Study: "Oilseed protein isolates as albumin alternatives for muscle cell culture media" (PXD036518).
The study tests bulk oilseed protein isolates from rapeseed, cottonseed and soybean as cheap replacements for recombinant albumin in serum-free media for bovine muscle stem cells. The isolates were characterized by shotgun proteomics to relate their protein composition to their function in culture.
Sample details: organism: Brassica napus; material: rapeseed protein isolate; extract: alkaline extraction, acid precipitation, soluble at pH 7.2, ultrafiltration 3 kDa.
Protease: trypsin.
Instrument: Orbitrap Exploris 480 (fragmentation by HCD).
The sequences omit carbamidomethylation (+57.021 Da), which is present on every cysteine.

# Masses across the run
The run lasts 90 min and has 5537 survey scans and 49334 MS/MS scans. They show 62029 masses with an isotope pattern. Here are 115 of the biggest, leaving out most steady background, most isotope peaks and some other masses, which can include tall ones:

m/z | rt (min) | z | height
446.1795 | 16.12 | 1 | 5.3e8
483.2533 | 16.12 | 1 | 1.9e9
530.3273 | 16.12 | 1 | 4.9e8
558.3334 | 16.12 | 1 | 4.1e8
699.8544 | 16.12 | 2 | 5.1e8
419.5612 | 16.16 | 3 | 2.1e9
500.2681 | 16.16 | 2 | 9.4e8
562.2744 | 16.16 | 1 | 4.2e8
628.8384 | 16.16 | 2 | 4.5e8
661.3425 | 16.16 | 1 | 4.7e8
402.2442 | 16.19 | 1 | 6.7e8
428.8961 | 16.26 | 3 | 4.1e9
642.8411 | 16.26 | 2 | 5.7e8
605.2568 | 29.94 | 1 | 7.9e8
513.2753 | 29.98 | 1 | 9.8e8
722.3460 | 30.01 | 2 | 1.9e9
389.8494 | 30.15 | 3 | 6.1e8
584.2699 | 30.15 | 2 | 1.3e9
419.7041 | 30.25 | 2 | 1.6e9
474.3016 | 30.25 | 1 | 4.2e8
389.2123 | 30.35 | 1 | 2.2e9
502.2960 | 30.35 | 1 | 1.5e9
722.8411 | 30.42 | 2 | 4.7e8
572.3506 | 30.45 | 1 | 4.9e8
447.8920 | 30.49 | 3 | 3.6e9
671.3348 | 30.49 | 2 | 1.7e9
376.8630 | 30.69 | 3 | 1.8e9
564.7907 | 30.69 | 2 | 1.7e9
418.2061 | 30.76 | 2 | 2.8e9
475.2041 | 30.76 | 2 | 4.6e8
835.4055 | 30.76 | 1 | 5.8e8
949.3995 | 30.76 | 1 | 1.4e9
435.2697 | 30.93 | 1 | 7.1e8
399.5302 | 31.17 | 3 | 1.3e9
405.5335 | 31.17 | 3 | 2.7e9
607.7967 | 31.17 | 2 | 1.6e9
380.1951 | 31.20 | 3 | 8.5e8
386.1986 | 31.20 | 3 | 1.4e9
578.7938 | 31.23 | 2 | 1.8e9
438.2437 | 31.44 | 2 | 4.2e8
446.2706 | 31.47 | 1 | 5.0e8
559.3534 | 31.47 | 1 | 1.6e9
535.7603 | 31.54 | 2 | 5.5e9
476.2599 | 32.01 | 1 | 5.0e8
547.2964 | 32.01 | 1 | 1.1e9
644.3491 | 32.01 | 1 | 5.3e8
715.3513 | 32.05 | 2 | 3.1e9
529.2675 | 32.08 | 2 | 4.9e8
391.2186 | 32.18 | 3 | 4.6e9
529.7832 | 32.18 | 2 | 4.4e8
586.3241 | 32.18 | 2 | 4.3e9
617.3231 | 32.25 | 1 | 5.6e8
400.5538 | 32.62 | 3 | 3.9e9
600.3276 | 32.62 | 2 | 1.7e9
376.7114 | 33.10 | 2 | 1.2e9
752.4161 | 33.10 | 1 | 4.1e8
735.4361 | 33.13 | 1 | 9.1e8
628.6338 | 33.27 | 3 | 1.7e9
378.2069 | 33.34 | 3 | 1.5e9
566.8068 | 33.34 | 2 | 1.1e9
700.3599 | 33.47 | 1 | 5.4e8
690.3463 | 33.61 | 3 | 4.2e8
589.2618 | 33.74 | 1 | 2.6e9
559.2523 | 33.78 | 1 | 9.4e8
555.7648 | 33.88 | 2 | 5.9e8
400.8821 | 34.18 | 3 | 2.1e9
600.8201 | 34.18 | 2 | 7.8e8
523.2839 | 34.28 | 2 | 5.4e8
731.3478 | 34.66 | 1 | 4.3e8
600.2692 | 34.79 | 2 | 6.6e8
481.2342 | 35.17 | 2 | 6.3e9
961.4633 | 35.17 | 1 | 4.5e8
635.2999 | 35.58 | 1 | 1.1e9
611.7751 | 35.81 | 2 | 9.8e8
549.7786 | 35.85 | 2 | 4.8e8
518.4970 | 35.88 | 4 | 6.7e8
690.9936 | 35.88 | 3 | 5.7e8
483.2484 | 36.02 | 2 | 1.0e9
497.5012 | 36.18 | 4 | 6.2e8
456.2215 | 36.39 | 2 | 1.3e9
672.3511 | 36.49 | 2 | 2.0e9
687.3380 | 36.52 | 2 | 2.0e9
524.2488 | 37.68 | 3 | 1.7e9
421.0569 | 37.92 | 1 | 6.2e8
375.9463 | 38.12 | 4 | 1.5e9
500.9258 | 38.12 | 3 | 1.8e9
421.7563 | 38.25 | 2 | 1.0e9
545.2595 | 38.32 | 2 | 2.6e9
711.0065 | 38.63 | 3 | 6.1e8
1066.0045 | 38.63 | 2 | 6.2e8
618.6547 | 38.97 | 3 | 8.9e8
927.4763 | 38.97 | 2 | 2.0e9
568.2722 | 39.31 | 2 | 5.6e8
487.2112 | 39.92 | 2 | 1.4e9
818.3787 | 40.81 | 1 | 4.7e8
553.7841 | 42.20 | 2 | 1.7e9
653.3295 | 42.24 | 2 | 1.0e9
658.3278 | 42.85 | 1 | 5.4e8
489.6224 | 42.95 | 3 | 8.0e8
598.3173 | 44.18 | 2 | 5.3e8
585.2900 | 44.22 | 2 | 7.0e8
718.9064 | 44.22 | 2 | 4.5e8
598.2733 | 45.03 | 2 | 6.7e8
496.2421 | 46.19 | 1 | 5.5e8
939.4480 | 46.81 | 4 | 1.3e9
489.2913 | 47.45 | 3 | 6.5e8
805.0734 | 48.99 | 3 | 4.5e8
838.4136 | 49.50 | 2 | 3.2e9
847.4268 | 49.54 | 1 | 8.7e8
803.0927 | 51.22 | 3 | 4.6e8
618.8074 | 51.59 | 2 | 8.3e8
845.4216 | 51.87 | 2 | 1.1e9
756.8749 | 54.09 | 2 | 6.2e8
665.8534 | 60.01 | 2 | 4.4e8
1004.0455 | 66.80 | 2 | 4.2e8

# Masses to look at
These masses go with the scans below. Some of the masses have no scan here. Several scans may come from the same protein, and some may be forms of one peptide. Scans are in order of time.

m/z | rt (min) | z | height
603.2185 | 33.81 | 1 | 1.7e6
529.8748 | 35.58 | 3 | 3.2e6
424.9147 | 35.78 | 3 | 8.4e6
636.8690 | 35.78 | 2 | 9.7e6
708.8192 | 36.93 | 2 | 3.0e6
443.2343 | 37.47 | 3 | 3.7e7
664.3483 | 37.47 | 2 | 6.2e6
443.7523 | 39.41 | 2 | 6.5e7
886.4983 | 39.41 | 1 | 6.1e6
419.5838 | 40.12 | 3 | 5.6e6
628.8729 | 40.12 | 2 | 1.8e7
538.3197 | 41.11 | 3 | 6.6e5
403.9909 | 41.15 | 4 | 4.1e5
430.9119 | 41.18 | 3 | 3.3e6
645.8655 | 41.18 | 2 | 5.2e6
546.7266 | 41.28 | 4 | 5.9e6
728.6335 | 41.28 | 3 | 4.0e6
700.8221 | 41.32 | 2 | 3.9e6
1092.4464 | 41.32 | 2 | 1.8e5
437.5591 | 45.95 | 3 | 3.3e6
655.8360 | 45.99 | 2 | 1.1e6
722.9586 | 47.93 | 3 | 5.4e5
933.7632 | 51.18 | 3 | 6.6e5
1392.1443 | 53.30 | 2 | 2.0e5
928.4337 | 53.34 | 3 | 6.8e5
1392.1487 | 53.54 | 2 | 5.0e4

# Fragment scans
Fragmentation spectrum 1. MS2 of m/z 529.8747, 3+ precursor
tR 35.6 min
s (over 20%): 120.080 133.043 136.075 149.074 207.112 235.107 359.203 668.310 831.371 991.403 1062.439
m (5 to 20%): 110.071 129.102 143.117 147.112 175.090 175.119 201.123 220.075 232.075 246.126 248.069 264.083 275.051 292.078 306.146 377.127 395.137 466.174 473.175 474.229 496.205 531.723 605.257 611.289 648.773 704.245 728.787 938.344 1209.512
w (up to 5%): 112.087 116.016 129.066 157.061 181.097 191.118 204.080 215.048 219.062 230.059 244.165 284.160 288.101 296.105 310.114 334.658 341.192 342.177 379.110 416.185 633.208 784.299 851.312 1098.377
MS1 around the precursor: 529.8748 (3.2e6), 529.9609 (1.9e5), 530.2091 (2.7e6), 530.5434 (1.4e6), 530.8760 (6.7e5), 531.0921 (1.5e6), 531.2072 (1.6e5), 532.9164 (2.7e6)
Best match: MCSFACYGHDPSR
Chance of being right: 0.99
Source protein: BnaAnng05720D protein (BnaAnng05720D, A0A078HPD4)
What each peak is: [(110.071, "H immonium"), (112.087, "R-17 immonium"), (120.080, "F immonium"), (133.043, "C(cam) immonium"), (136.075, "Y immonium"), (175.119, "y1"), (204.080, "int. AC-28"), (207.112, "int. SF-28"), (220.075, "int. CS-28"), (230.059, "int. CS-18"), (232.075, "int. AC"), (235.107, "int. SF"), (248.069, "int. CS"), (264.083, "a2"), (292.078, "b2"), (306.146, "y5(2+)"), (310.114, "int. GHD"), (334.658, "y6(2+)"), (341.192, "y3-18"), (342.177, "y3-17"), (359.203, "y3"), (377.127, "int. CSF-18"), (379.110, "b3"), (395.137, "int. CSF"), (416.185, "y7(2+)"), (466.174, "int. CSFA"), (473.175, "int. YGHD"), (474.229, "y4"), (496.205, "y8(2+)"), (531.723, "y9(2+)"), (605.257, "y10(2+)"), (611.289, "y5"), (648.773, "y11(2+)"), (668.310, "y6"), (728.787, "y12(2+)"), (831.371, "y7"), (991.403, "y8"), (1062.439, "y9"), (1209.512, "y10")]

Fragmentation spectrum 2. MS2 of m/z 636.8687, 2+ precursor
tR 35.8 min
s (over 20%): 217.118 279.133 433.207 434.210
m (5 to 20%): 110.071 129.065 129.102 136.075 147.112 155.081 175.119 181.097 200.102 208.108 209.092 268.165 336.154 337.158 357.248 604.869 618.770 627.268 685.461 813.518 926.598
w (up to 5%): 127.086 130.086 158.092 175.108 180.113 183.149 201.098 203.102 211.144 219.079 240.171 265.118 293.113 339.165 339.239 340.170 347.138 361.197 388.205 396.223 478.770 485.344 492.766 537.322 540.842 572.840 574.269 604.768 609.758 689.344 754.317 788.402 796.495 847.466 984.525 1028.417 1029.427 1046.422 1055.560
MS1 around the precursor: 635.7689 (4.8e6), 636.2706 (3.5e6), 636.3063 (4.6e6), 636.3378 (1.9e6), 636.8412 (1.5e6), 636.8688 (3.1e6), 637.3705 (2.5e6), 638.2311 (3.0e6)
Best match: GAAM(ox)LQSLKPIK
Chance of being right: 0.99
Source protein: BnaAnng05720D protein (BnaAnng05720D, A0A078HPD4)
What each peak is: [(129.065, "b2"), (129.102, "y1-18"), (130.086, "y1-17"), (147.112, "y1"), (200.102, "b3"), (339.239, "y3-18"), (347.138, "b4"), (357.248, "y3"), (396.223, "b5-64"), (485.344, "y4"), (537.322, "y9(2+)"), (540.842, "y10-64(2+)"), (572.840, "y10(2+)"), (604.869, "precursor-64(2+)"), (685.461, "y6"), (788.402, "b8"), (796.495, "y7-17"), (813.518, "y7"), (926.598, "y8")]

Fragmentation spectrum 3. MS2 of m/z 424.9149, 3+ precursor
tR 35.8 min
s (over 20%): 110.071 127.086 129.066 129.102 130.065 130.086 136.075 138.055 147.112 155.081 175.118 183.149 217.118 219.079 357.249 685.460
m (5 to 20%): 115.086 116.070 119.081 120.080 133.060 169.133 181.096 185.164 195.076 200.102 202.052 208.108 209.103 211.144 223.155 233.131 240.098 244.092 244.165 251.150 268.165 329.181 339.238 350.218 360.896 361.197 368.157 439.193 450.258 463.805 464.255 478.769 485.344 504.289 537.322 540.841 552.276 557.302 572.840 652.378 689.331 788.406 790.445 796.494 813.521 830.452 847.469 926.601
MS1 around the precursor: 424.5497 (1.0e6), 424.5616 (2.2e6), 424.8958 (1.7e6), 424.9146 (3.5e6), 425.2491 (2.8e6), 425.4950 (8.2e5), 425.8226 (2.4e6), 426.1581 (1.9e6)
Same neutral mass as scan 2, in a different charge state and at about the same time. The peaks in common include that scan's y1, y3, y4, y6, y7, y8, y9(2+) and y10(2+).
Best match: GAAM(ox)LQSLKPIK
Chance of being right: 0.99
Source protein: BnaAnng05720D protein (BnaAnng05720D, A0A078HPD4)
What each peak is: [(129.066, "b2"), (129.102, "y1-18"), (130.086, "y1-17"), (147.112, "y1"), (200.102, "b3"), (329.181, "int. LQS"), (339.238, "y3-18"), (357.249, "y3"), (463.805, "y8(2+)"), (485.344, "y4"), (537.322, "y9(2+)"), (540.841, "y10-64(2+)"), (572.840, "y10(2+)"), (685.460, "y6"), (796.494, "y7-17"), (813.521, "y7"), (926.601, "y8")]

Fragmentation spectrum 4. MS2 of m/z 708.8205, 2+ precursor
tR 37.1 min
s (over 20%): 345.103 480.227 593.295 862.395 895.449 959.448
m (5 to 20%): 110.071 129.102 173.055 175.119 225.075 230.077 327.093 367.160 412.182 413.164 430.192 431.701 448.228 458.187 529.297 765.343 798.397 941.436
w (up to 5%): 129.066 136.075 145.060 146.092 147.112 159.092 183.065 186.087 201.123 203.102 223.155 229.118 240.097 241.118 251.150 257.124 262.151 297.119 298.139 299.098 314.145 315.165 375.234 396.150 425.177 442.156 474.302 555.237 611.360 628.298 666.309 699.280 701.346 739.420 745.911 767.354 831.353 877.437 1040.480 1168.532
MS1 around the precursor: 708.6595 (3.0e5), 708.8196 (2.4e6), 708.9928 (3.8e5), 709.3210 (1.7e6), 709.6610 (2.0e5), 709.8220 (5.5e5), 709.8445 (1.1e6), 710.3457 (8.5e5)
Best match: DGGDIPPGDPTTM(ox)K
Chance of being right: 0.99
Source protein: BnaAnng05720D protein (BnaAnng05720D, A0A078HPD4)
What each peak is: [(129.102, "y1-18"), (145.060, "a2"), (147.112, "y1"), (173.055, "b2"), (201.123, "int. DI-28"), (203.102, "int. TT"), (229.118, "int. DI"), (230.077, "b3"), (327.093, "b4-18"), (345.103, "b4"), (367.160, "int. PPGD"), (430.192, "a5"), (431.701, "y8(2+)"), (448.228, "y9-64(2+)"), (458.187, "b5"), (480.227, "y9(2+)"), (529.297, "y5-64"), (555.237, "b6"), (593.295, "y5"), (701.346, "y7-64"), (765.343, "y7"), (798.397, "y8-64"), (862.395, "y8"), (895.449, "y9-64"), (941.436, "y9-18"), (959.448, "y9")]

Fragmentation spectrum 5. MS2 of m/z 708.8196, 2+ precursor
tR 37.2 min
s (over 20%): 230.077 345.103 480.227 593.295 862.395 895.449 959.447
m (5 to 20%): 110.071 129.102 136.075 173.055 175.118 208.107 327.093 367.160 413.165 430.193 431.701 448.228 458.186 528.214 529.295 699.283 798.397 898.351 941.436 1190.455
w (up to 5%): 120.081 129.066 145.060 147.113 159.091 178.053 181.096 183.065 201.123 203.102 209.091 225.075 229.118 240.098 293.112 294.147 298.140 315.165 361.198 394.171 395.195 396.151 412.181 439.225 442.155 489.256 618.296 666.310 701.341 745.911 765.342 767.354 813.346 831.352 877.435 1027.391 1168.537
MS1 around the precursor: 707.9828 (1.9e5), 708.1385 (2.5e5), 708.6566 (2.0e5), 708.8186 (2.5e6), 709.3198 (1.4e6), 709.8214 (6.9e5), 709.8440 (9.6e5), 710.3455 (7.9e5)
Same precursor as scan 4 and at about the same time. Recurring here: scan 4's b5, y1, y5, y7, y8, y8(2+), y9 and y9(2+).
Best match: DGGDIPPGDPTTM(ox)K
Chance of being right: 0.99
Source protein: BnaAnng05720D protein (BnaAnng05720D, A0A078HPD4)
What each peak is: [(129.102, "y1-18"), (145.060, "a2"), (147.113, "y1"), (173.055, "b2"), (201.123, "int. DI-28"), (203.102, "int. TT"), (229.118, "int. DI"), (230.077, "b3"), (294.147, "y2"), (327.093, "b4-18"), (345.103, "b4"), (367.160, "int. PPGD"), (395.195, "y3"), (430.193, "a5"), (431.701, "y8(2+)"), (448.228, "y9-64(2+)"), (458.186, "b5"), (480.227, "y9(2+)"), (529.295, "y5-64"), (593.295, "y5"), (701.341, "y7-64"), (765.342, "y7"), (798.397, "y8-64"), (862.395, "y8"), (895.449, "y9-64"), (941.436, "y9-18"), (959.447, "y9")]

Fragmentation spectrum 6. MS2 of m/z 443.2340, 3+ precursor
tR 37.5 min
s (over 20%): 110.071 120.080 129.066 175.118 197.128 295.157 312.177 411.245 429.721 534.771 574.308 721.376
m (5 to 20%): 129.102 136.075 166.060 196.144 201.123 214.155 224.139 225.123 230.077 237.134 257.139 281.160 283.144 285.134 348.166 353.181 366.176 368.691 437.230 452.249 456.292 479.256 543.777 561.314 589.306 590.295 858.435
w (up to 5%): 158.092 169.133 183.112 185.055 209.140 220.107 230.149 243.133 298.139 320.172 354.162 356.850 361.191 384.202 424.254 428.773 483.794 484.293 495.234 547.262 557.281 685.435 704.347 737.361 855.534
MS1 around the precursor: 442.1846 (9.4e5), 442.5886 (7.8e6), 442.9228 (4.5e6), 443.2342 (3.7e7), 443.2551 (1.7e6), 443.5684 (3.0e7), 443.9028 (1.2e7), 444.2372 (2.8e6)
Best match: QIEVHFYVHR
Chance of being right: 0.99
Source protein: BnaAnng05720D protein (BnaAnng05720D, A0A078HPD4)
What each peak is: [(110.071, "H immonium"), (120.080, "F immonium"), (136.075, "Y immonium"), (158.092, "y1-17"), (175.118, "y1"), (209.140, "int. VH-28"), (214.155, "a2"), (224.139, "b2-18"), (225.123, "b2-17"), (237.134, "int. VH"), (243.133, "int. IE"), (257.139, "int. HF-28"), (285.134, "int. HF"), (295.157, "b5-18(2+)"), (312.177, "y2"), (348.166, "int. EVH-18"), (353.181, "b3-18"), (354.162, "b3-17"), (361.191, "y5(2+)"), (366.176, "int. EVH"), (368.691, "b6-18(2+)"), (384.202, "int. VHF"), (411.245, "y3"), (429.721, "y6(2+)"), (437.230, "precursor-18(3+)"), (452.249, "b4-18"), (479.256, "y7(2+)"), (534.771, "y8-18(2+)"), (543.777, "y8(2+)"), (547.262, "int. VHFY"), (557.281, "y4-17"), (574.308, "y4"), (589.306, "b5-18"), (590.295, "b5-17"), (704.347, "y5-17"), (721.376, "y5"), (737.361, "b6-17"), (858.435, "y6")]

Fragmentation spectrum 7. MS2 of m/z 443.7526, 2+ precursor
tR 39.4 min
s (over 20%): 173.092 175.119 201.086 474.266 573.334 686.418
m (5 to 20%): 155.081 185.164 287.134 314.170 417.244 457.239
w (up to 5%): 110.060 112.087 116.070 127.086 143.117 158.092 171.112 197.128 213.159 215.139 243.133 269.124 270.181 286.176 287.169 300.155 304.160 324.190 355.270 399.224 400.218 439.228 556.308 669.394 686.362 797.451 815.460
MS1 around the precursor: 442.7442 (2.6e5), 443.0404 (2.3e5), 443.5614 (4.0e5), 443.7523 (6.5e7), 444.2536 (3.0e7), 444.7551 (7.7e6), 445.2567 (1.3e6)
Best match: AEIVGLER
Chance of being right: 0.99
Source protein: a variant or close relative of BnaAnng05720D protein (BnaAnng05720D, A0A078HPD4)
What each peak is: [(112.087, "R-17 immonium"), (143.117, "int. GL-28"), (158.092, "y1-17"), (171.112, "int. GL"), (173.092, "a2"), (175.119, "y1"), (185.164, "int. IV-28"), (201.086, "b2"), (213.159, "int. IV"), (215.139, "int. EI-28"), (243.133, "int. EI"), (270.181, "int. IVG"), (286.176, "a3"), (287.134, "y2-17"), (287.169, "y5(2+)"), (300.155, "int. GLE"), (304.160, "y2"), (314.170, "b3"), (399.224, "int. EIVG"), (400.218, "y3-17"), (417.244, "y3"), (457.239, "y4-17"), (474.266, "y4"), (556.308, "y5-17"), (573.334, "y5"), (669.394, "y6-17"), (686.418, "y6"), (797.451, "y7-18"), (815.460, "y7")]

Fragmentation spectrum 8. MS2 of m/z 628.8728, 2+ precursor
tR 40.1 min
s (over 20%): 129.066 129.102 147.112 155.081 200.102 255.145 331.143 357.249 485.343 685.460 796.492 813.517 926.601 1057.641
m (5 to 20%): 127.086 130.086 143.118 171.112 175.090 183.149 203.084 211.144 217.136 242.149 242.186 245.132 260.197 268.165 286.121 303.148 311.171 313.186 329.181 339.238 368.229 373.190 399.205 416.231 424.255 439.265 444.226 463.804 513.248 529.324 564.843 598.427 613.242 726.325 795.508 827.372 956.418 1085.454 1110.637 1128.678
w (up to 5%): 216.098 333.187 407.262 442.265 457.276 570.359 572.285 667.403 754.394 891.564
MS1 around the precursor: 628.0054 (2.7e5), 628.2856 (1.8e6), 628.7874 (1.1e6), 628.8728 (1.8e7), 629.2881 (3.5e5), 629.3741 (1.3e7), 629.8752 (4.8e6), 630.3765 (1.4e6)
Compared with scan 2, the neutral mass is about 15.99 Da lighter. The peaks in common include that scan's b2, b3, y1, y3, y4, y6, y7 and y8. Moved by the same mass, divided by the ion's charge: that scan's b4 to 331.143, y9(2+) to 529.324, y10(2+) to 564.843.
Best match: GAAMLQSLKPIK
Chance of being right: 0.99
Source protein: BnaAnng05720D protein (BnaAnng05720D, A0A078HPD4)
What each peak is: [(129.066, "b2"), (129.102, "y1-18"), (130.086, "y1-17"), (147.112, "y1"), (175.090, "int. AM-28"), (183.149, "int. PI-28"), (200.102, "b3"), (203.084, "int. AM"), (211.144, "int. PI"), (216.098, "int. QS"), (217.136, "int. ML-28"), (242.149, "int. LQ"), (242.186, "y2-18"), (245.132, "int. ML"), (260.197, "y2"), (303.148, "a4"), (311.171, "int. LQS-18"), (329.181, "int. LQS"), (331.143, "b4"), (339.238, "y3-18"), (357.249, "y3"), (373.190, "int. MLQ"), (407.262, "y7(2+)"), (416.231, "a5"), (442.265, "int. LQSL"), (444.226, "b5"), (457.276, "int. QSLK"), (463.804, "y8(2+)"), (485.343, "y4"), (529.324, "y9(2+)"), (564.843, "y10(2+)"), (572.285, "b6"), (598.427, "y5"), (685.460, "y6"), (754.394, "b8-18"), (795.508, "y7-18"), (796.492, "y7-17"), (813.517, "y7"), (926.601, "y8"), (1057.641, "y9"), (1110.637, "b11"), (1128.678, "y10")]

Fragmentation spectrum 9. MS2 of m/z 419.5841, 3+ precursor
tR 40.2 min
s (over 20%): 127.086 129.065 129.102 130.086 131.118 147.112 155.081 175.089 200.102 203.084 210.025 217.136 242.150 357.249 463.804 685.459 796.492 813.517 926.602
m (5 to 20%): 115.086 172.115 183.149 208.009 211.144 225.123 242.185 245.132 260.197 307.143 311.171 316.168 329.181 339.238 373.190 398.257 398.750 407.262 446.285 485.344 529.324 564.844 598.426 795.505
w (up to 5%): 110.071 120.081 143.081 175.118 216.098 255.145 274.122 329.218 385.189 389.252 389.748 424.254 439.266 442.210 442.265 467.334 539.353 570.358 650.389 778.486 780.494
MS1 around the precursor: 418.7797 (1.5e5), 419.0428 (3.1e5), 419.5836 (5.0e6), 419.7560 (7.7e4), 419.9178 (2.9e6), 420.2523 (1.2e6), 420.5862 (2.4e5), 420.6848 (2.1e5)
The same neutral mass as scan 8, in a different charge state and at about the same time. Shared peaks include that scan's y5, y6, y7, y7(2+), y8, y8(2+), y9(2+) and y10(2+).
Best match: GAAMLQSLKPIK
Chance of being right: 0.99
Source protein: BnaAnng05720D protein (BnaAnng05720D, A0A078HPD4)
What each peak is: [(115.086, "int. AA-28"), (129.065, "b2"), (129.102, "y1-18"), (130.086, "y1-17"), (143.081, "int. AA"), (147.112, "y1"), (175.089, "int. AM-28"), (183.149, "int. PI-28"), (200.102, "b3"), (203.084, "int. AM"), (211.144, "int. PI"), (216.098, "int. QS"), (217.136, "int. ML-28"), (242.150, "int. LQ"), (242.185, "y2-18"), (245.132, "int. ML"), (260.197, "y2"), (274.122, "int. AAM"), (311.171, "int. LQS-18"), (316.168, "int. AML"), (329.181, "int. LQS"), (329.218, "int. SLK"), (339.238, "y3-18"), (357.249, "y3"), (373.190, "int. MLQ"), (398.257, "y7-18(2+)"), (398.750, "y7-17(2+)"), (407.262, "y7(2+)"), (442.265, "int. LQSL"), (463.804, "y8(2+)"), (467.334, "y4-18"), (485.344, "y4"), (529.324, "y9(2+)"), (564.844, "y10(2+)"), (598.426, "y5"), (685.459, "y6"), (795.505, "y7-18"), (796.492, "y7-17"), (813.517, "y7"), (926.602, "y8")]

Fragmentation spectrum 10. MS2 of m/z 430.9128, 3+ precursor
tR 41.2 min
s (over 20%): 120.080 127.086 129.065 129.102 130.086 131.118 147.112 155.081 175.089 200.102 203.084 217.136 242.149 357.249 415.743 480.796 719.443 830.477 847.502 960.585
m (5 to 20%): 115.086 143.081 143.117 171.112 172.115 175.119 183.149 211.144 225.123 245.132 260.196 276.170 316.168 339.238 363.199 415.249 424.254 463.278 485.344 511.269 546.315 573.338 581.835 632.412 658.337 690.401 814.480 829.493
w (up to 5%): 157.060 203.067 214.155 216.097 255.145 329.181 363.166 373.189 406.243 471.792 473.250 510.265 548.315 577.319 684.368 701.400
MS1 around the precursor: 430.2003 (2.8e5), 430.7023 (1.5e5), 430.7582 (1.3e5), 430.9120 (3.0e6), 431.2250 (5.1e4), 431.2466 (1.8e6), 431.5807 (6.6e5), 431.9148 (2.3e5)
Best match: GAAMLQSFKPIK
Chance of being right: 0.99
Source protein: a variant or close relative of BnaAnng05720D protein (BnaAnng05720D, A0A078HPD4)
What each peak is: [(115.086, "int. AA-28"), (120.080, "F immonium"), (129.065, "b2"), (129.102, "y1-18"), (130.086, "y1-17"), (143.081, "int. AA"), (147.112, "y1"), (175.089, "int. AM-28"), (183.149, "int. PI-28"), (200.102, "b3"), (203.084, "int. AM"), (211.144, "int. PI"), (214.155, "int. LQ-28"), (216.097, "int. QS"), (217.136, "int. ML-28"), (242.149, "int. LQ"), (245.132, "int. ML"), (260.196, "y2"), (276.170, "int. FK"), (316.168, "int. AML"), (329.181, "int. LQS"), (339.238, "y3-18"), (357.249, "y3"), (363.166, "int. QSF"), (363.199, "int. SFK"), (373.189, "int. MLQ"), (415.249, "y7-18(2+)"), (415.743, "y7-17(2+)"), (424.254, "y7(2+)"), (471.792, "y8-18(2+)"), (480.796, "y8(2+)"), (485.344, "y4"), (546.315, "y9(2+)"), (581.835, "y10(2+)"), (632.412, "y5"), (719.443, "y6"), (829.493, "y7-18"), (830.477, "y7-17"), (847.502, "y7"), (960.585, "y8")]

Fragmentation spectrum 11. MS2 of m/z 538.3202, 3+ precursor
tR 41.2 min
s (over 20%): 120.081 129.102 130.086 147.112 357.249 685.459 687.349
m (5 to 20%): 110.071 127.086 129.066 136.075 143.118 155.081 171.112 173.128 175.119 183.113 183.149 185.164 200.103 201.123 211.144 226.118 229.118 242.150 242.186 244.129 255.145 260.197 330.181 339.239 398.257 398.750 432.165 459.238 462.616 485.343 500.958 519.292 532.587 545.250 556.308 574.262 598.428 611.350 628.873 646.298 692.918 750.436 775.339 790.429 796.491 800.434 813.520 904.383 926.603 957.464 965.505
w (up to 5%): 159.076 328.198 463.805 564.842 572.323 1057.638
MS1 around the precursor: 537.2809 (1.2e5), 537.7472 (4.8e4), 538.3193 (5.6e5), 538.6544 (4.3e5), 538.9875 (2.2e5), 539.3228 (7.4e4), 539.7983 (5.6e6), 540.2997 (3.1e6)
Relative to scan 8, this peptide measures about 356.21 Da heavier. Recurring here: scan 8's y4, y5, y6, y7, y8, y8(2+), y9 and y10(2+). Moved by the same mass: that scan's b3 to 556.308 (b6 here), b4 to 687.349 (b7 here), b5 to 800.434 (b8 here).
Best match: IDKGAAMLQSLKPIK
Chance of being right: 0.99
Source protein: BnaAnng05720D protein (BnaAnng05720D, A0A078HPD4)
What each peak is: [(129.066, "int. GA"), (129.102, "y1-18"), (130.086, "y1-17"), (147.112, "y1"), (183.149, "int. PI-28"), (200.103, "int. GAA"), (201.123, "a2"), (211.144, "int. PI"), (229.118, "b2"), (242.150, "int. LQ"), (242.186, "y2-18"), (244.129, "int. DK"), (260.197, "y2"), (328.198, "int. KGAA"), (339.239, "y3-18"), (357.249, "y3"), (398.257, "y7-18(2+)"), (398.750, "y7-17(2+)"), (463.805, "y8(2+)"), (485.343, "y4"), (556.308, "b6"), (564.842, "y10(2+)"), (598.428, "y5"), (628.873, "y12(2+)"), (685.459, "y6"), (687.349, "b7"), (692.918, "y13(2+)"), (750.436, "y14(2+)"), (796.491, "y7-17"), (800.434, "b8"), (813.520, "y7"), (926.603, "y8"), (1057.638, "y9")]

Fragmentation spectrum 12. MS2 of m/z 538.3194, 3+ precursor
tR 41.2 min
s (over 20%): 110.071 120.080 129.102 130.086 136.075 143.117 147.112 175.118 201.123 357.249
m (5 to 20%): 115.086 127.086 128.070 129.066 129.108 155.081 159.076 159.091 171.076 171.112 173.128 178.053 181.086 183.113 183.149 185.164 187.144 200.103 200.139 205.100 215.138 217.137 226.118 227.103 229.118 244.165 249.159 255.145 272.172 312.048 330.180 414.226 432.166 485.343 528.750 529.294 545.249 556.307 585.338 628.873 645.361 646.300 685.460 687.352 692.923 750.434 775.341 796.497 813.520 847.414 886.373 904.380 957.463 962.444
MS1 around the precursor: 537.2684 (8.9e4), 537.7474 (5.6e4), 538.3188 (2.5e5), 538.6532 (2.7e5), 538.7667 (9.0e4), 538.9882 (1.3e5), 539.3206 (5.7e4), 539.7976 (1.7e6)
The same precursor as scan 11 and at about the same time. The peaks in common include scan 11's y1, y3, y4, y6, y7, y12(2+), y13(2+) and y14(2+).
Best match: IDKGAAMLQSLKPIK
Chance of being right: 0.99
Source protein: BnaAnng05720D protein (BnaAnng05720D, A0A078HPD4)
What each peak is: [(129.102, "y1-18"), (130.086, "y1-17"), (147.112, "y1"), (200.103, "int. GAA"), (201.123, "a2"), (229.118, "b2"), (357.249, "y3"), (485.343, "y4"), (556.307, "b6"), (628.873, "y12(2+)"), (685.460, "y6"), (687.352, "b7"), (692.923, "y13(2+)"), (750.434, "y14(2+)"), (796.497, "y7-17"), (813.520, "y7")]

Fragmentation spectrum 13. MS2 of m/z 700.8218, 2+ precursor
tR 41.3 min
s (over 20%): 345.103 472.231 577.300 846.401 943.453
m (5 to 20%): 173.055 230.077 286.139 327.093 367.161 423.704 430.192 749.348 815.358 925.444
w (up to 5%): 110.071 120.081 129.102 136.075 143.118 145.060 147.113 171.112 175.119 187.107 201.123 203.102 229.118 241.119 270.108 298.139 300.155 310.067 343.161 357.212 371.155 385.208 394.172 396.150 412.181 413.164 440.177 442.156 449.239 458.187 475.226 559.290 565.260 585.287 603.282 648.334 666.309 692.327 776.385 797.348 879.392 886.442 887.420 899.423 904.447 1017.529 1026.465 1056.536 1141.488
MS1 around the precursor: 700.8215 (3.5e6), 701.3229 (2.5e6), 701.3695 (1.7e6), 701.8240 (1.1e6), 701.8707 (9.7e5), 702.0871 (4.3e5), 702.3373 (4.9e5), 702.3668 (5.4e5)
Against scan 5, this peptide measures about 16.00 Da lighter. Recurring here: that scan's b2, b3, b4, b5 and y1. Moved by the same mass, divided by the ion's charge: that scan's y5 to 577.300, y7 to 749.348, y8 to 846.401, y8(2+) to 423.704, y9 to 943.453.
Best match: DGGDIPPGDPTTMK
Chance of being right: 0.99
Source protein: BnaAnng05720D protein (BnaAnng05720D, A0A078HPD4)
What each peak is: [(129.102, "y1-18"), (145.060, "a2"), (147.113, "y1"), (173.055, "b2"), (201.123, "int. DI-28"), (203.102, "int. TT"), (229.118, "int. DI"), (230.077, "b3"), (270.108, "int. PGD"), (286.139, "int. GDI"), (300.155, "int. PTT"), (327.093, "b4-18"), (343.161, "int. GGDI"), (345.103, "b4"), (367.161, "int. PPGD"), (371.155, "int. GDPT"), (423.704, "y8(2+)"), (430.192, "a5"), (440.177, "b5-18"), (458.187, "b5"), (472.231, "y9(2+)"), (559.290, "y5-18"), (565.260, "int. PPGDPT"), (577.300, "y5"), (692.327, "y6"), (749.348, "y7"), (846.401, "y8"), (925.444, "y9-18"), (943.453, "y9"), (1056.536, "y10")]
Looks chimeric with: TGTDFEFQGENR (2+, m/z 700.81): y1 175.119, y4 475.226, y5 603.282, y7 879.392, y8 1026.465, y9 1141.488

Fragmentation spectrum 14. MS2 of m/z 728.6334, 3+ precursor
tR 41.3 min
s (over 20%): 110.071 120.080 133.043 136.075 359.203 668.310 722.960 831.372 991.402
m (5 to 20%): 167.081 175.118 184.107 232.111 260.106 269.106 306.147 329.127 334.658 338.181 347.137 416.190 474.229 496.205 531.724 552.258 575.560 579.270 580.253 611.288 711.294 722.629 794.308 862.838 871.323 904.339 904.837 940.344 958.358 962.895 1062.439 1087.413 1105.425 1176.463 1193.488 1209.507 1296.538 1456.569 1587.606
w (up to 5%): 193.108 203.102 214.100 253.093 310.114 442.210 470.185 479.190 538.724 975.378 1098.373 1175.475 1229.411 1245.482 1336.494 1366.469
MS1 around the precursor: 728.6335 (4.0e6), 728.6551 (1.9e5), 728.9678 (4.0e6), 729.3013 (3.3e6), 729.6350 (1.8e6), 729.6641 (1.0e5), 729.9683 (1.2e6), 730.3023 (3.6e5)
Relative to scan 1, this peptide measures about 596.28 Da heavier. Shared peaks include scan 1's y6(2+), y7, y7(2+), y8, y8(2+), y9, y9(2+) and y10. Shifted by that mass: that scan's b3 to 975.378 (b8 here).
Best match: QMSLHMCSFACYGHDPSR
Chance of being right: 0.99
Source protein: BnaAnng05720D protein (BnaAnng05720D, A0A078HPD4)
What each peak is: [(110.071, "H immonium"), (120.080, "F immonium"), (133.043, "C(cam) immonium"), (136.075, "Y immonium"), (175.118, "y1"), (232.111, "a2"), (253.093, "int. HD"), (260.106, "b2"), (269.106, "int. HM"), (306.147, "y5(2+)"), (310.114, "int. GHD"), (329.127, "b3-18"), (334.658, "y6(2+)"), (338.181, "int. SLH"), (347.137, "b3"), (359.203, "y3"), (416.190, "y7(2+)"), (442.210, "b4-18"), (474.229, "y4"), (479.190, "b8-18(2+)"), (496.205, "y8(2+)"), (531.724, "y9(2+)"), (579.270, "b5-18"), (580.253, "b5-17"), (611.288, "y5"), (668.310, "y6"), (711.294, "b6-17"), (722.629, "precursor-18(3+)"), (722.960, "precursor-17(3+)"), (794.308, "y13(2+)"), (831.372, "y7"), (862.838, "y14(2+)"), (871.323, "b7-17"), (904.339, "b15-18(2+)"), (904.837, "b15-17(2+)"), (958.358, "b8-17"), (962.895, "y16(2+)"), (975.378, "b8"), (991.402, "y8"), (1062.439, "y9"), (1105.425, "b9-17"), (1175.475, "b10-18"), (1176.463, "b10-17"), (1193.488, "b10"), (1209.507, "y10"), (1296.538, "y11"), (1336.494, "b11-17"), (1456.569, "y12"), (1587.606, "y13")]

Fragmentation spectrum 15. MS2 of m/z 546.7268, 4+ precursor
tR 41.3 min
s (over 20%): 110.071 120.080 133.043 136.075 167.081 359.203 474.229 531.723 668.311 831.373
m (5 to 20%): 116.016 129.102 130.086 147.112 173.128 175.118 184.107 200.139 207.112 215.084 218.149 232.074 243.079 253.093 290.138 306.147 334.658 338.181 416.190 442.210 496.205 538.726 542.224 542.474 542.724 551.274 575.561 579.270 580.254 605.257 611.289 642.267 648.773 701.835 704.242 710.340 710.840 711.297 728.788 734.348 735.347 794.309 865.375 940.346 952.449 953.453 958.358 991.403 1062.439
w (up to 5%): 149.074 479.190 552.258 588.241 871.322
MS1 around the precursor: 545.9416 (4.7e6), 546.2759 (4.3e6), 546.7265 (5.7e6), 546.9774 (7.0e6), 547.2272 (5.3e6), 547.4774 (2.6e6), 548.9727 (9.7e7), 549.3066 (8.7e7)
The same neutral mass as scan 14, at another charge and at about the same time. Recurring here: that scan's y6(2+), y7, y7(2+), y8, y8(2+), y9, y9(2+) and y13(2+).
Best match: QMSLHMCSFACYGHDPSR
Chance of being right: 0.99
Source protein: BnaAnng05720D protein (BnaAnng05720D, A0A078HPD4)
What each peak is: [(110.071, "H immonium"), (120.080, "F immonium"), (133.043, "C(cam) immonium"), (136.075, "Y immonium"), (175.118, "y1"), (232.074, "int. AC"), (243.079, "b2-17"), (253.093, "int. HD"), (290.138, "b5-18(2+)"), (306.147, "y5(2+)"), (334.658, "y6(2+)"), (338.181, "int. SLH"), (359.203, "y3"), (416.190, "y7(2+)"), (442.210, "b4-18"), (474.229, "y4"), (479.190, "b8-18(2+)"), (496.205, "y8(2+)"), (531.723, "y9(2+)"), (542.224, "precursor-18(4+)"), (542.474, "precursor-17(4+)"), (542.724, "precursor-17(4+) isotope"), (575.561, "y14(3+)"), (579.270, "b5-18"), (580.254, "b5-17"), (588.241, "b10-18(2+)"), (605.257, "y10(2+)"), (611.289, "y5"), (642.267, "y16(3+)"), (648.773, "y11(2+)"), (668.311, "y6"), (711.297, "b6-17"), (728.788, "y12(2+)"), (794.309, "y13(2+)"), (831.373, "y7"), (871.322, "b7-17"), (958.358, "b8-17"), (991.403, "y8"), (1062.439, "y9")]

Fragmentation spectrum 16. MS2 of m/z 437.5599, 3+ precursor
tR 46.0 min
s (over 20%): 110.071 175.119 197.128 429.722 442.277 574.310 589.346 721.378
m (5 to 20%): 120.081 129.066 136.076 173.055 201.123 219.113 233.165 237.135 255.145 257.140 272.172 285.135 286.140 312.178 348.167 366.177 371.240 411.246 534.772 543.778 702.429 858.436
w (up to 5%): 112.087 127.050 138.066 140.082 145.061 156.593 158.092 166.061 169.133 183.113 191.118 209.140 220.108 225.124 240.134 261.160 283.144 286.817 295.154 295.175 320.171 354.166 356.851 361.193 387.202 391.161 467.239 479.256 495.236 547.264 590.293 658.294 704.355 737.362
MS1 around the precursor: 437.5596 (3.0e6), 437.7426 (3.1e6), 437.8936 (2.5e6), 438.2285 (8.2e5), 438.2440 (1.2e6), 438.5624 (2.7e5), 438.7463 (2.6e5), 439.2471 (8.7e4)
Compared with scan 6, this peptide measures about 17.02 Da lighter. The peaks in common include scan 6's y3, y4, y5, y5(2+), y6, y6(2+), y7(2+) and y8(2+).
Best match: (pyro)-QIEVHFYVHR
Chance of being right: 0.99
Source protein: BnaAnng05720D protein (BnaAnng05720D, A0A078HPD4)
What each peak is: [(110.071, "H immonium"), (112.087, "R-17 immonium"), (120.081, "F immonium"), (136.076, "Y immonium"), (156.593, "y2(2+)"), (158.092, "y1-17"), (175.119, "y1"), (197.128, "a2"), (209.140, "int. VH-28"), (225.124, "b2"), (237.135, "int. VH"), (257.140, "int. HF-28"), (285.135, "int. HF"), (295.154, "y2-17"), (312.178, "y2"), (348.167, "int. EVH-18"), (354.166, "b3"), (361.193, "y5(2+)"), (366.177, "int. EVH"), (411.246, "y3"), (429.722, "y6(2+)"), (479.256, "y7(2+)"), (534.772, "y8-18(2+)"), (543.778, "y8(2+)"), (547.264, "int. VHFY"), (574.310, "y4"), (590.293, "b5"), (704.355, "y5-17"), (721.378, "y5"), (737.362, "b6"), (858.436, "y6")]
Looks chimeric with: GDIFAVPR (2+, m/z 437.74): b2 173.055, y2 272.172, b3 286.140, y3 371.240, y4 442.277, y5 589.346, y6 702.429

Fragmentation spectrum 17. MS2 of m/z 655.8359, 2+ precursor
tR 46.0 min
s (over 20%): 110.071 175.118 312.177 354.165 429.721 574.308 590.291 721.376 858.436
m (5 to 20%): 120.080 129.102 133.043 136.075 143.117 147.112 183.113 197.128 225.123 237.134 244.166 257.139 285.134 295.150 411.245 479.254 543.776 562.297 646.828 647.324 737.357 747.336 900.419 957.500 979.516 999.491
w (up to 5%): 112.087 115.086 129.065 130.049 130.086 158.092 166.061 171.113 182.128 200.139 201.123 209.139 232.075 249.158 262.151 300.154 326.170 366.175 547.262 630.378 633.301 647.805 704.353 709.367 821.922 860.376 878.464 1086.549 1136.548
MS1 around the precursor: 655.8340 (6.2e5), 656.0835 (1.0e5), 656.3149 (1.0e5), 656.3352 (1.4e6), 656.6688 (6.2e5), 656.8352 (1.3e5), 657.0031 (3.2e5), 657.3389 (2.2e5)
The same neutral mass as scan 16, in a different charge state and at about the same time. Recurring here: that scan's y2, y3, y4, y5, y6, y6(2+), y7(2+) and y8(2+).
Best match: (pyro)-QIEVHFYVHR
Chance of being right: 0.99
Source protein: BnaAnng05720D protein (BnaAnng05720D, A0A078HPD4)
What each peak is: [(110.071, "H immonium"), (112.087, "R-17 immonium"), (120.080, "F immonium"), (136.075, "Y immonium"), (158.092, "y1-17"), (175.118, "y1"), (197.128, "a2"), (209.139, "int. VH-28"), (225.123, "b2"), (237.134, "int. VH"), (257.139, "int. HF-28"), (285.134, "int. HF"), (295.150, "y2-17"), (312.177, "y2"), (326.170, "a3"), (354.165, "b3"), (366.175, "int. EVH"), (411.245, "y3"), (429.721, "y6(2+)"), (479.254, "y7(2+)"), (543.776, "y8(2+)"), (547.262, "int. VHFY"), (562.297, "a5"), (574.308, "y4"), (590.291, "b5"), (646.828, "precursor-18(2+)"), (647.324, "precursor-17(2+)"), (704.353, "y5-17"), (709.367, "a6"), (721.376, "y5"), (737.357, "b6"), (858.436, "y6"), (900.419, "b7"), (957.500, "y7"), (999.491, "b8"), (1086.549, "y8"), (1136.548, "b9")]

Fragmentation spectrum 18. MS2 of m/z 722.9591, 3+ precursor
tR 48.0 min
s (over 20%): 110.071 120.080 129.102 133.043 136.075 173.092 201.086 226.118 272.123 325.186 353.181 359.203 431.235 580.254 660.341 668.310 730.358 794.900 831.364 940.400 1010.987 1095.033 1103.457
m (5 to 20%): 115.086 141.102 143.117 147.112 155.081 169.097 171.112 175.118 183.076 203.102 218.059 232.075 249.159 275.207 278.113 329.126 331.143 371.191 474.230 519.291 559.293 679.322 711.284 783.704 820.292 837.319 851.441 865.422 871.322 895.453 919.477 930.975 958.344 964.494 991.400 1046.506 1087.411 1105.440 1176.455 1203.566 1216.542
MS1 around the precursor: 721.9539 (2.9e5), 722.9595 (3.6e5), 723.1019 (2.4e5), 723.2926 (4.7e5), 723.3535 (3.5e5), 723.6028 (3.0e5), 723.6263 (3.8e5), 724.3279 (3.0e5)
Against scan 15, the neutral mass is about 17.02 Da lighter. The peaks in common include that scan's y1, y3, y4, y6, y7 and y8.
Best match: (pyro)-QMSLHMCSFACYGHDPSR
Chance of being right: 0.99
Source protein: BnaAnng05720D protein (BnaAnng05720D, A0A078HPD4)
What each peak is: [(110.071, "H immonium"), (120.080, "F immonium"), (133.043, "C(cam) immonium"), (136.075, "Y immonium"), (175.118, "y1"), (359.203, "y3"), (474.230, "y4"), (580.254, "b5"), (668.310, "y6"), (711.284, "b6"), (831.364, "y7"), (871.322, "b7"), (958.344, "b8"), (991.400, "y8"), (1087.411, "b9-18"), (1176.455, "b10")]

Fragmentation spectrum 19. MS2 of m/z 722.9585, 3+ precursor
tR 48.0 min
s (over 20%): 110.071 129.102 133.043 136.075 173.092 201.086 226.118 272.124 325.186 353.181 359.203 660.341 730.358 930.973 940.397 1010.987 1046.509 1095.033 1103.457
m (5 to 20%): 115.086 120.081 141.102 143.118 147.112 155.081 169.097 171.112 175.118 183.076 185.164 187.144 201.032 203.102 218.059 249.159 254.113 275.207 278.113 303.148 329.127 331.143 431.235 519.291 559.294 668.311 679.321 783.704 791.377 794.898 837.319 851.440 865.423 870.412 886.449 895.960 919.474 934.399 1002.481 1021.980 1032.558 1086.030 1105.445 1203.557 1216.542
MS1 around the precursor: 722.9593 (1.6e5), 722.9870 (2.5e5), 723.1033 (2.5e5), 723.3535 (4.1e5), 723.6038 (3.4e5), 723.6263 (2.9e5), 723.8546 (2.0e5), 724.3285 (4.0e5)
Best match: no confident match

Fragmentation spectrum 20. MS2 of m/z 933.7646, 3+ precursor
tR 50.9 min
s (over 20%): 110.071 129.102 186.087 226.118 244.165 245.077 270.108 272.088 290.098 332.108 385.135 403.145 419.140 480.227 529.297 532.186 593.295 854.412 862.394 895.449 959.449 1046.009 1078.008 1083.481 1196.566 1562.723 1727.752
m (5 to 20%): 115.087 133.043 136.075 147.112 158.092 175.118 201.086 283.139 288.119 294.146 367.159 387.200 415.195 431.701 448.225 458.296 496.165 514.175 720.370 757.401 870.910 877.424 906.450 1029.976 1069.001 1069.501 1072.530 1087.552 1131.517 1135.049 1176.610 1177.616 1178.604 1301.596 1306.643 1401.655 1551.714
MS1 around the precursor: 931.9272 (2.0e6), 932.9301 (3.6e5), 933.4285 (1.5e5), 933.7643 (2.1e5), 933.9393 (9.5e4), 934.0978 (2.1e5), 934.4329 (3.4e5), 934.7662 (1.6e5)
Relative to scan 4, the neutral mass is about 1382.65 Da heavier. Shared peaks include that scan's y1, y5, y8, y8(2+), y9 and y9(2+). Moved by the same mass: scan 4's b4 to 1727.752 (b17 here).
Best match: (ac)-ASSDELPGPYPARDGGDIPPGDPTTM(ox)K
Chance of being right: 0.99
Source protein: BnaAnng05720D protein (BnaAnng05720D, A0A078HPD4)
What each peak is: [(129.102, "y1-18"), (136.075, "Y immonium"), (147.112, "y1"), (201.086, "b2"), (245.077, "int. DE"), (270.108, "b3-18"), (272.088, "int. SSD-18"), (288.119, "b3"), (290.098, "int. SSD"), (294.146, "y2"), (332.108, "int. SDE"), (367.159, "int. PPGD"), (385.135, "b4-18"), (403.145, "b4"), (415.195, "int. PGPY"), (419.140, "int. SSDE"), (431.701, "y8(2+)"), (448.225, "y9-64(2+)"), (480.227, "y9(2+)"), (514.175, "b5-18"), (529.297, "y5-64"), (532.186, "b5"), (593.295, "y5"), (862.394, "y8"), (870.910, "y17(2+)"), (895.449, "y9-64"), (959.449, "y9"), (1046.009, "y21-64(2+)"), (1069.001, "y21-18(2+)"), (1069.501, "y21-17(2+)"), (1072.530, "y10"), (1078.008, "y21(2+)"), (1301.596, "y13"), (1727.752, "b17")]

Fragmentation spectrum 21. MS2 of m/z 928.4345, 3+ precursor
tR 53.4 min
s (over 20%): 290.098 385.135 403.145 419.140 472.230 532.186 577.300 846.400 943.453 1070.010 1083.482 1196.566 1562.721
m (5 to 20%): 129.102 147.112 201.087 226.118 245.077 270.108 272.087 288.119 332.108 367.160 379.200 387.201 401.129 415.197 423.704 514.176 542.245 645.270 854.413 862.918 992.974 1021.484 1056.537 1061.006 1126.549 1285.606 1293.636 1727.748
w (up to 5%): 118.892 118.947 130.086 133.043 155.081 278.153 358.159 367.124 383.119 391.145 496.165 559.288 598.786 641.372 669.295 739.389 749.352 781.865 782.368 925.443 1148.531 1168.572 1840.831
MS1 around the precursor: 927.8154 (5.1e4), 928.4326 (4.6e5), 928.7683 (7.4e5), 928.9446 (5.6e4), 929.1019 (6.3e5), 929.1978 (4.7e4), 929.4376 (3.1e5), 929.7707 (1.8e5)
Compared with scan 20, the neutral mass is about 15.99 Da lighter. Recurring here: that scan's b2, b3, b4, b5, b17 and y1. Shifted by that mass, divided by the ion's charge: scan 20's y2 to 278.153, y5 to 577.300, y8 to 846.400, y8(2+) to 423.704, y9 to 943.453.
Best match: (ac)-ASSDELPGPYPARDGGDIPPGDPTTMK
Chance of being right: 0.99
Source protein: BnaAnng05720D protein (BnaAnng05720D, A0A078HPD4)
What each peak is: [(129.102, "y1-18"), (130.086, "y1-17"), (147.112, "y1"), (155.081, "int. PG"), (201.087, "b2"), (245.077, "int. DE"), (270.108, "b3-18"), (272.087, "int. SSD-18"), (278.153, "y2"), (288.119, "b3"), (290.098, "int. SSD"), (332.108, "int. SDE"), (358.159, "int. DEL"), (367.160, "int. PPGD"), (379.200, "y3"), (385.135, "b4-18"), (403.145, "b4"), (415.197, "int. PGPY"), (419.140, "int. SSDE"), (423.704, "y8(2+)"), (472.230, "y9(2+)"), (514.176, "b5-18"), (532.186, "b5"), (559.288, "y5-18"), (577.300, "y5"), (645.270, "b6"), (749.352, "y7"), (846.400, "y8"), (862.918, "y17(2+)"), (925.443, "y9-18"), (943.453, "y9"), (992.974, "y19(2+)"), (1021.484, "y20(2+)"), (1056.537, "y10"), (1061.006, "y21-18(2+)"), (1070.010, "y21(2+)"), (1126.549, "y22(2+)"), (1285.606, "y13"), (1727.748, "b17"), (1840.831, "b18")]

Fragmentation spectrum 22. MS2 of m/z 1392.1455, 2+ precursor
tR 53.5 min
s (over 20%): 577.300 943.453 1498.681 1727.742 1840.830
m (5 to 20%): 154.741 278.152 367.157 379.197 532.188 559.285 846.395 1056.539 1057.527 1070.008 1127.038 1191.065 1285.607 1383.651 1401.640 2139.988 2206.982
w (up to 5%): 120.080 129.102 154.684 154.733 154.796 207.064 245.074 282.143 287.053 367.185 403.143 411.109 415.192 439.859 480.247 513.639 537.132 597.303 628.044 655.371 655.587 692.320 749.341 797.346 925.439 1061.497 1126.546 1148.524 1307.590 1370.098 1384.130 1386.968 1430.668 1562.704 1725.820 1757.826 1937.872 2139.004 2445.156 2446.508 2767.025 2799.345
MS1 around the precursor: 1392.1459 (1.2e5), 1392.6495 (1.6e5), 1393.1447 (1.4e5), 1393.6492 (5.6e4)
The same neutral mass as scan 21, in a different charge state and at about the same time. Shared peaks include scan 21's y5, y7, y8, y9, y10, y13, y21(2+) and y22(2+).
Best match: (ac)-ASSDELPGPYPARDGGDIPPGDPTTMK
Chance of being right: 0.99
Source protein: BnaAnng05720D protein (BnaAnng05720D, A0A078HPD4)
What each peak is: [(129.102, "y1-18"), (245.074, "int. DE"), (278.152, "y2"), (367.157, "int. PPGD"), (379.197, "y3"), (403.143, "b4"), (480.247, "y4"), (532.188, "b5"), (559.285, "y5-18"), (577.300, "y5"), (692.320, "y6"), (749.341, "y7"), (846.395, "y8"), (925.439, "y9-18"), (943.453, "y9"), (1056.539, "y10"), (1061.497, "y21-17(2+)"), (1070.008, "y21(2+)"), (1126.546, "y22(2+)"), (1127.038, "y22(2+) isotope"), (1191.065, "y23(2+)"), (1285.607, "y13"), (1383.651, "b13"), (1498.681, "b14"), (1727.742, "b17"), (1840.830, "b18"), (1937.872, "b19"), (2139.004, "y21"), (2206.982, "b22")]

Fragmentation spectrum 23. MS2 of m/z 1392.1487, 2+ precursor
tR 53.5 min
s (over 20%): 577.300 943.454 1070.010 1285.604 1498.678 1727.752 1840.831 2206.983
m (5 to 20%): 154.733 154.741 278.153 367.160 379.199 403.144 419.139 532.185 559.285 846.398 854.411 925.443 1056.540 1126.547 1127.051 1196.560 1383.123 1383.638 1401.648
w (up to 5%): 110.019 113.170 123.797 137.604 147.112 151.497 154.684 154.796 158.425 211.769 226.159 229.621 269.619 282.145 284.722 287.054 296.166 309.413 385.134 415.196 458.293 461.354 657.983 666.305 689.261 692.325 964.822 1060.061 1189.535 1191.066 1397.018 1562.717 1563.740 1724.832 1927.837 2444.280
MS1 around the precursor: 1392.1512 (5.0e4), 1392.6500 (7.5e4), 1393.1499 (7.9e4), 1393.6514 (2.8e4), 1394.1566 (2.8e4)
Same neutral mass as scan 21, in a different charge state and at about the same time. Shared peaks include scan 21's y3, y5, y8, y9, y10, y13, y21(2+) and y22(2+).
Best match: (ac)-ASSDELPGPYPARDGGDIPPGDPTTMK
Chance of being right: 0.99
Source protein: BnaAnng05720D protein (BnaAnng05720D, A0A078HPD4)
What each peak is: [(147.112, "y1"), (278.153, "y2"), (367.160, "int. PPGD"), (379.199, "y3"), (385.134, "b4-18"), (403.144, "b4"), (415.196, "int. PGPY"), (419.139, "int. SSDE"), (532.185, "b5"), (559.285, "y5-18"), (577.300, "y5"), (692.325, "y6"), (846.398, "y8"), (925.443, "y9-18"), (943.454, "y9"), (1056.540, "y10"), (1070.010, "y21(2+)"), (1126.547, "y22(2+)"), (1127.051, "y22(2+) isotope"), (1191.066, "y23(2+)"), (1285.604, "y13"), (1383.123, "precursor-18(2+)"), (1383.638, "b13"), (1498.678, "b14"), (1724.832, "y17"), (1727.752, "b17"), (1840.831, "b18"), (2206.983, "b22")]

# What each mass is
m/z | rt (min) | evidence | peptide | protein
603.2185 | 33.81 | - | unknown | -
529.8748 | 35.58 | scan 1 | MCSFACYGHDPSR | BnaAnng05720D protein (A0A078HPD4)
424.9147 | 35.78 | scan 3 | GAAM(ox)LQSLKPIK | BnaAnng05720D protein (A0A078HPD4)
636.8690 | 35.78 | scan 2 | GAAM(ox)LQSLKPIK | BnaAnng05720D protein (A0A078HPD4)
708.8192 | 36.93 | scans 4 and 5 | DGGDIPPGDPTTM(ox)K | BnaAnng05720D protein (A0A078HPD4)
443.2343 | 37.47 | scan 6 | QIEVHFYVHR | BnaAnng05720D protein (A0A078HPD4)
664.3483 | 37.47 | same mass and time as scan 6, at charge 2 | QIEVHFYVHR | BnaAnng05720D protein (A0A078HPD4)
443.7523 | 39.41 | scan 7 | AEIVGLER | a variant or close relative of BnaAnng05720D protein (A0A078HPD4)
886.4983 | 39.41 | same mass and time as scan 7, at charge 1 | AEIVGLER | a variant or close relative of BnaAnng05720D protein (A0A078HPD4)
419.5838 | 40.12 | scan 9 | GAAMLQSLKPIK | BnaAnng05720D protein (A0A078HPD4)
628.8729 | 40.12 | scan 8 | GAAMLQSLKPIK | BnaAnng05720D protein (A0A078HPD4)
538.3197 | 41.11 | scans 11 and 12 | IDKGAAMLQSLKPIK | BnaAnng05720D protein (A0A078HPD4)
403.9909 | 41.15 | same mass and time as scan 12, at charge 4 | IDKGAAMLQSLKPIK | BnaAnng05720D protein (A0A078HPD4)
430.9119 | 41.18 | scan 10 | GAAMLQSFKPIK | a variant or close relative of BnaAnng05720D protein (A0A078HPD4)
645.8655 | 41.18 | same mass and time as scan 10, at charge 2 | GAAMLQSFKPIK | a variant or close relative of BnaAnng05720D protein (A0A078HPD4)
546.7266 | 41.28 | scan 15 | QMSLHMCSFACYGHDPSR | BnaAnng05720D protein (A0A078HPD4)
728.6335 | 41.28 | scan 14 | QMSLHMCSFACYGHDPSR | BnaAnng05720D protein (A0A078HPD4)
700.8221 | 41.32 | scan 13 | DGGDIPPGDPTTMK | BnaAnng05720D protein (A0A078HPD4)
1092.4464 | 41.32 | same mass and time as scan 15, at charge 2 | QMSLHMCSFACYGHDPSR | BnaAnng05720D protein (A0A078HPD4)
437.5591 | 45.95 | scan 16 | (pyro)-QIEVHFYVHR | BnaAnng05720D protein (A0A078HPD4)
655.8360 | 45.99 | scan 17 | (pyro)-QIEVHFYVHR | BnaAnng05720D protein (A0A078HPD4)
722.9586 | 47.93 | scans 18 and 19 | (pyro)-QMSLHMCSFACYGHDPSR | BnaAnng05720D protein (A0A078HPD4)
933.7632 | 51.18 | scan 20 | (ac)-ASSDELPGPYPARDGGDIPPGDPTTM(ox)K | BnaAnng05720D protein (A0A078HPD4)
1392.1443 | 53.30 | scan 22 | (ac)-ASSDELPGPYPARDGGDIPPGDPTTMK | BnaAnng05720D protein (A0A078HPD4)
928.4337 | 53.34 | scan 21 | (ac)-ASSDELPGPYPARDGGDIPPGDPTTMK | BnaAnng05720D protein (A0A078HPD4)
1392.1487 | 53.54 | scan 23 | (ac)-ASSDELPGPYPARDGGDIPPGDPTTMK | BnaAnng05720D protein (A0A078HPD4)

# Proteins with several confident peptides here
- Scans 1, 2, 3, 4, 5, 6, 7, 8, 9, 10, 11, 12, 13, 14, 15, 16, 17, 18, 20, 21, 22 and 23: 9 peptides of BnaAnng05720D protein (BnaAnng05720D, A0A078HPD4) or of its close relatives.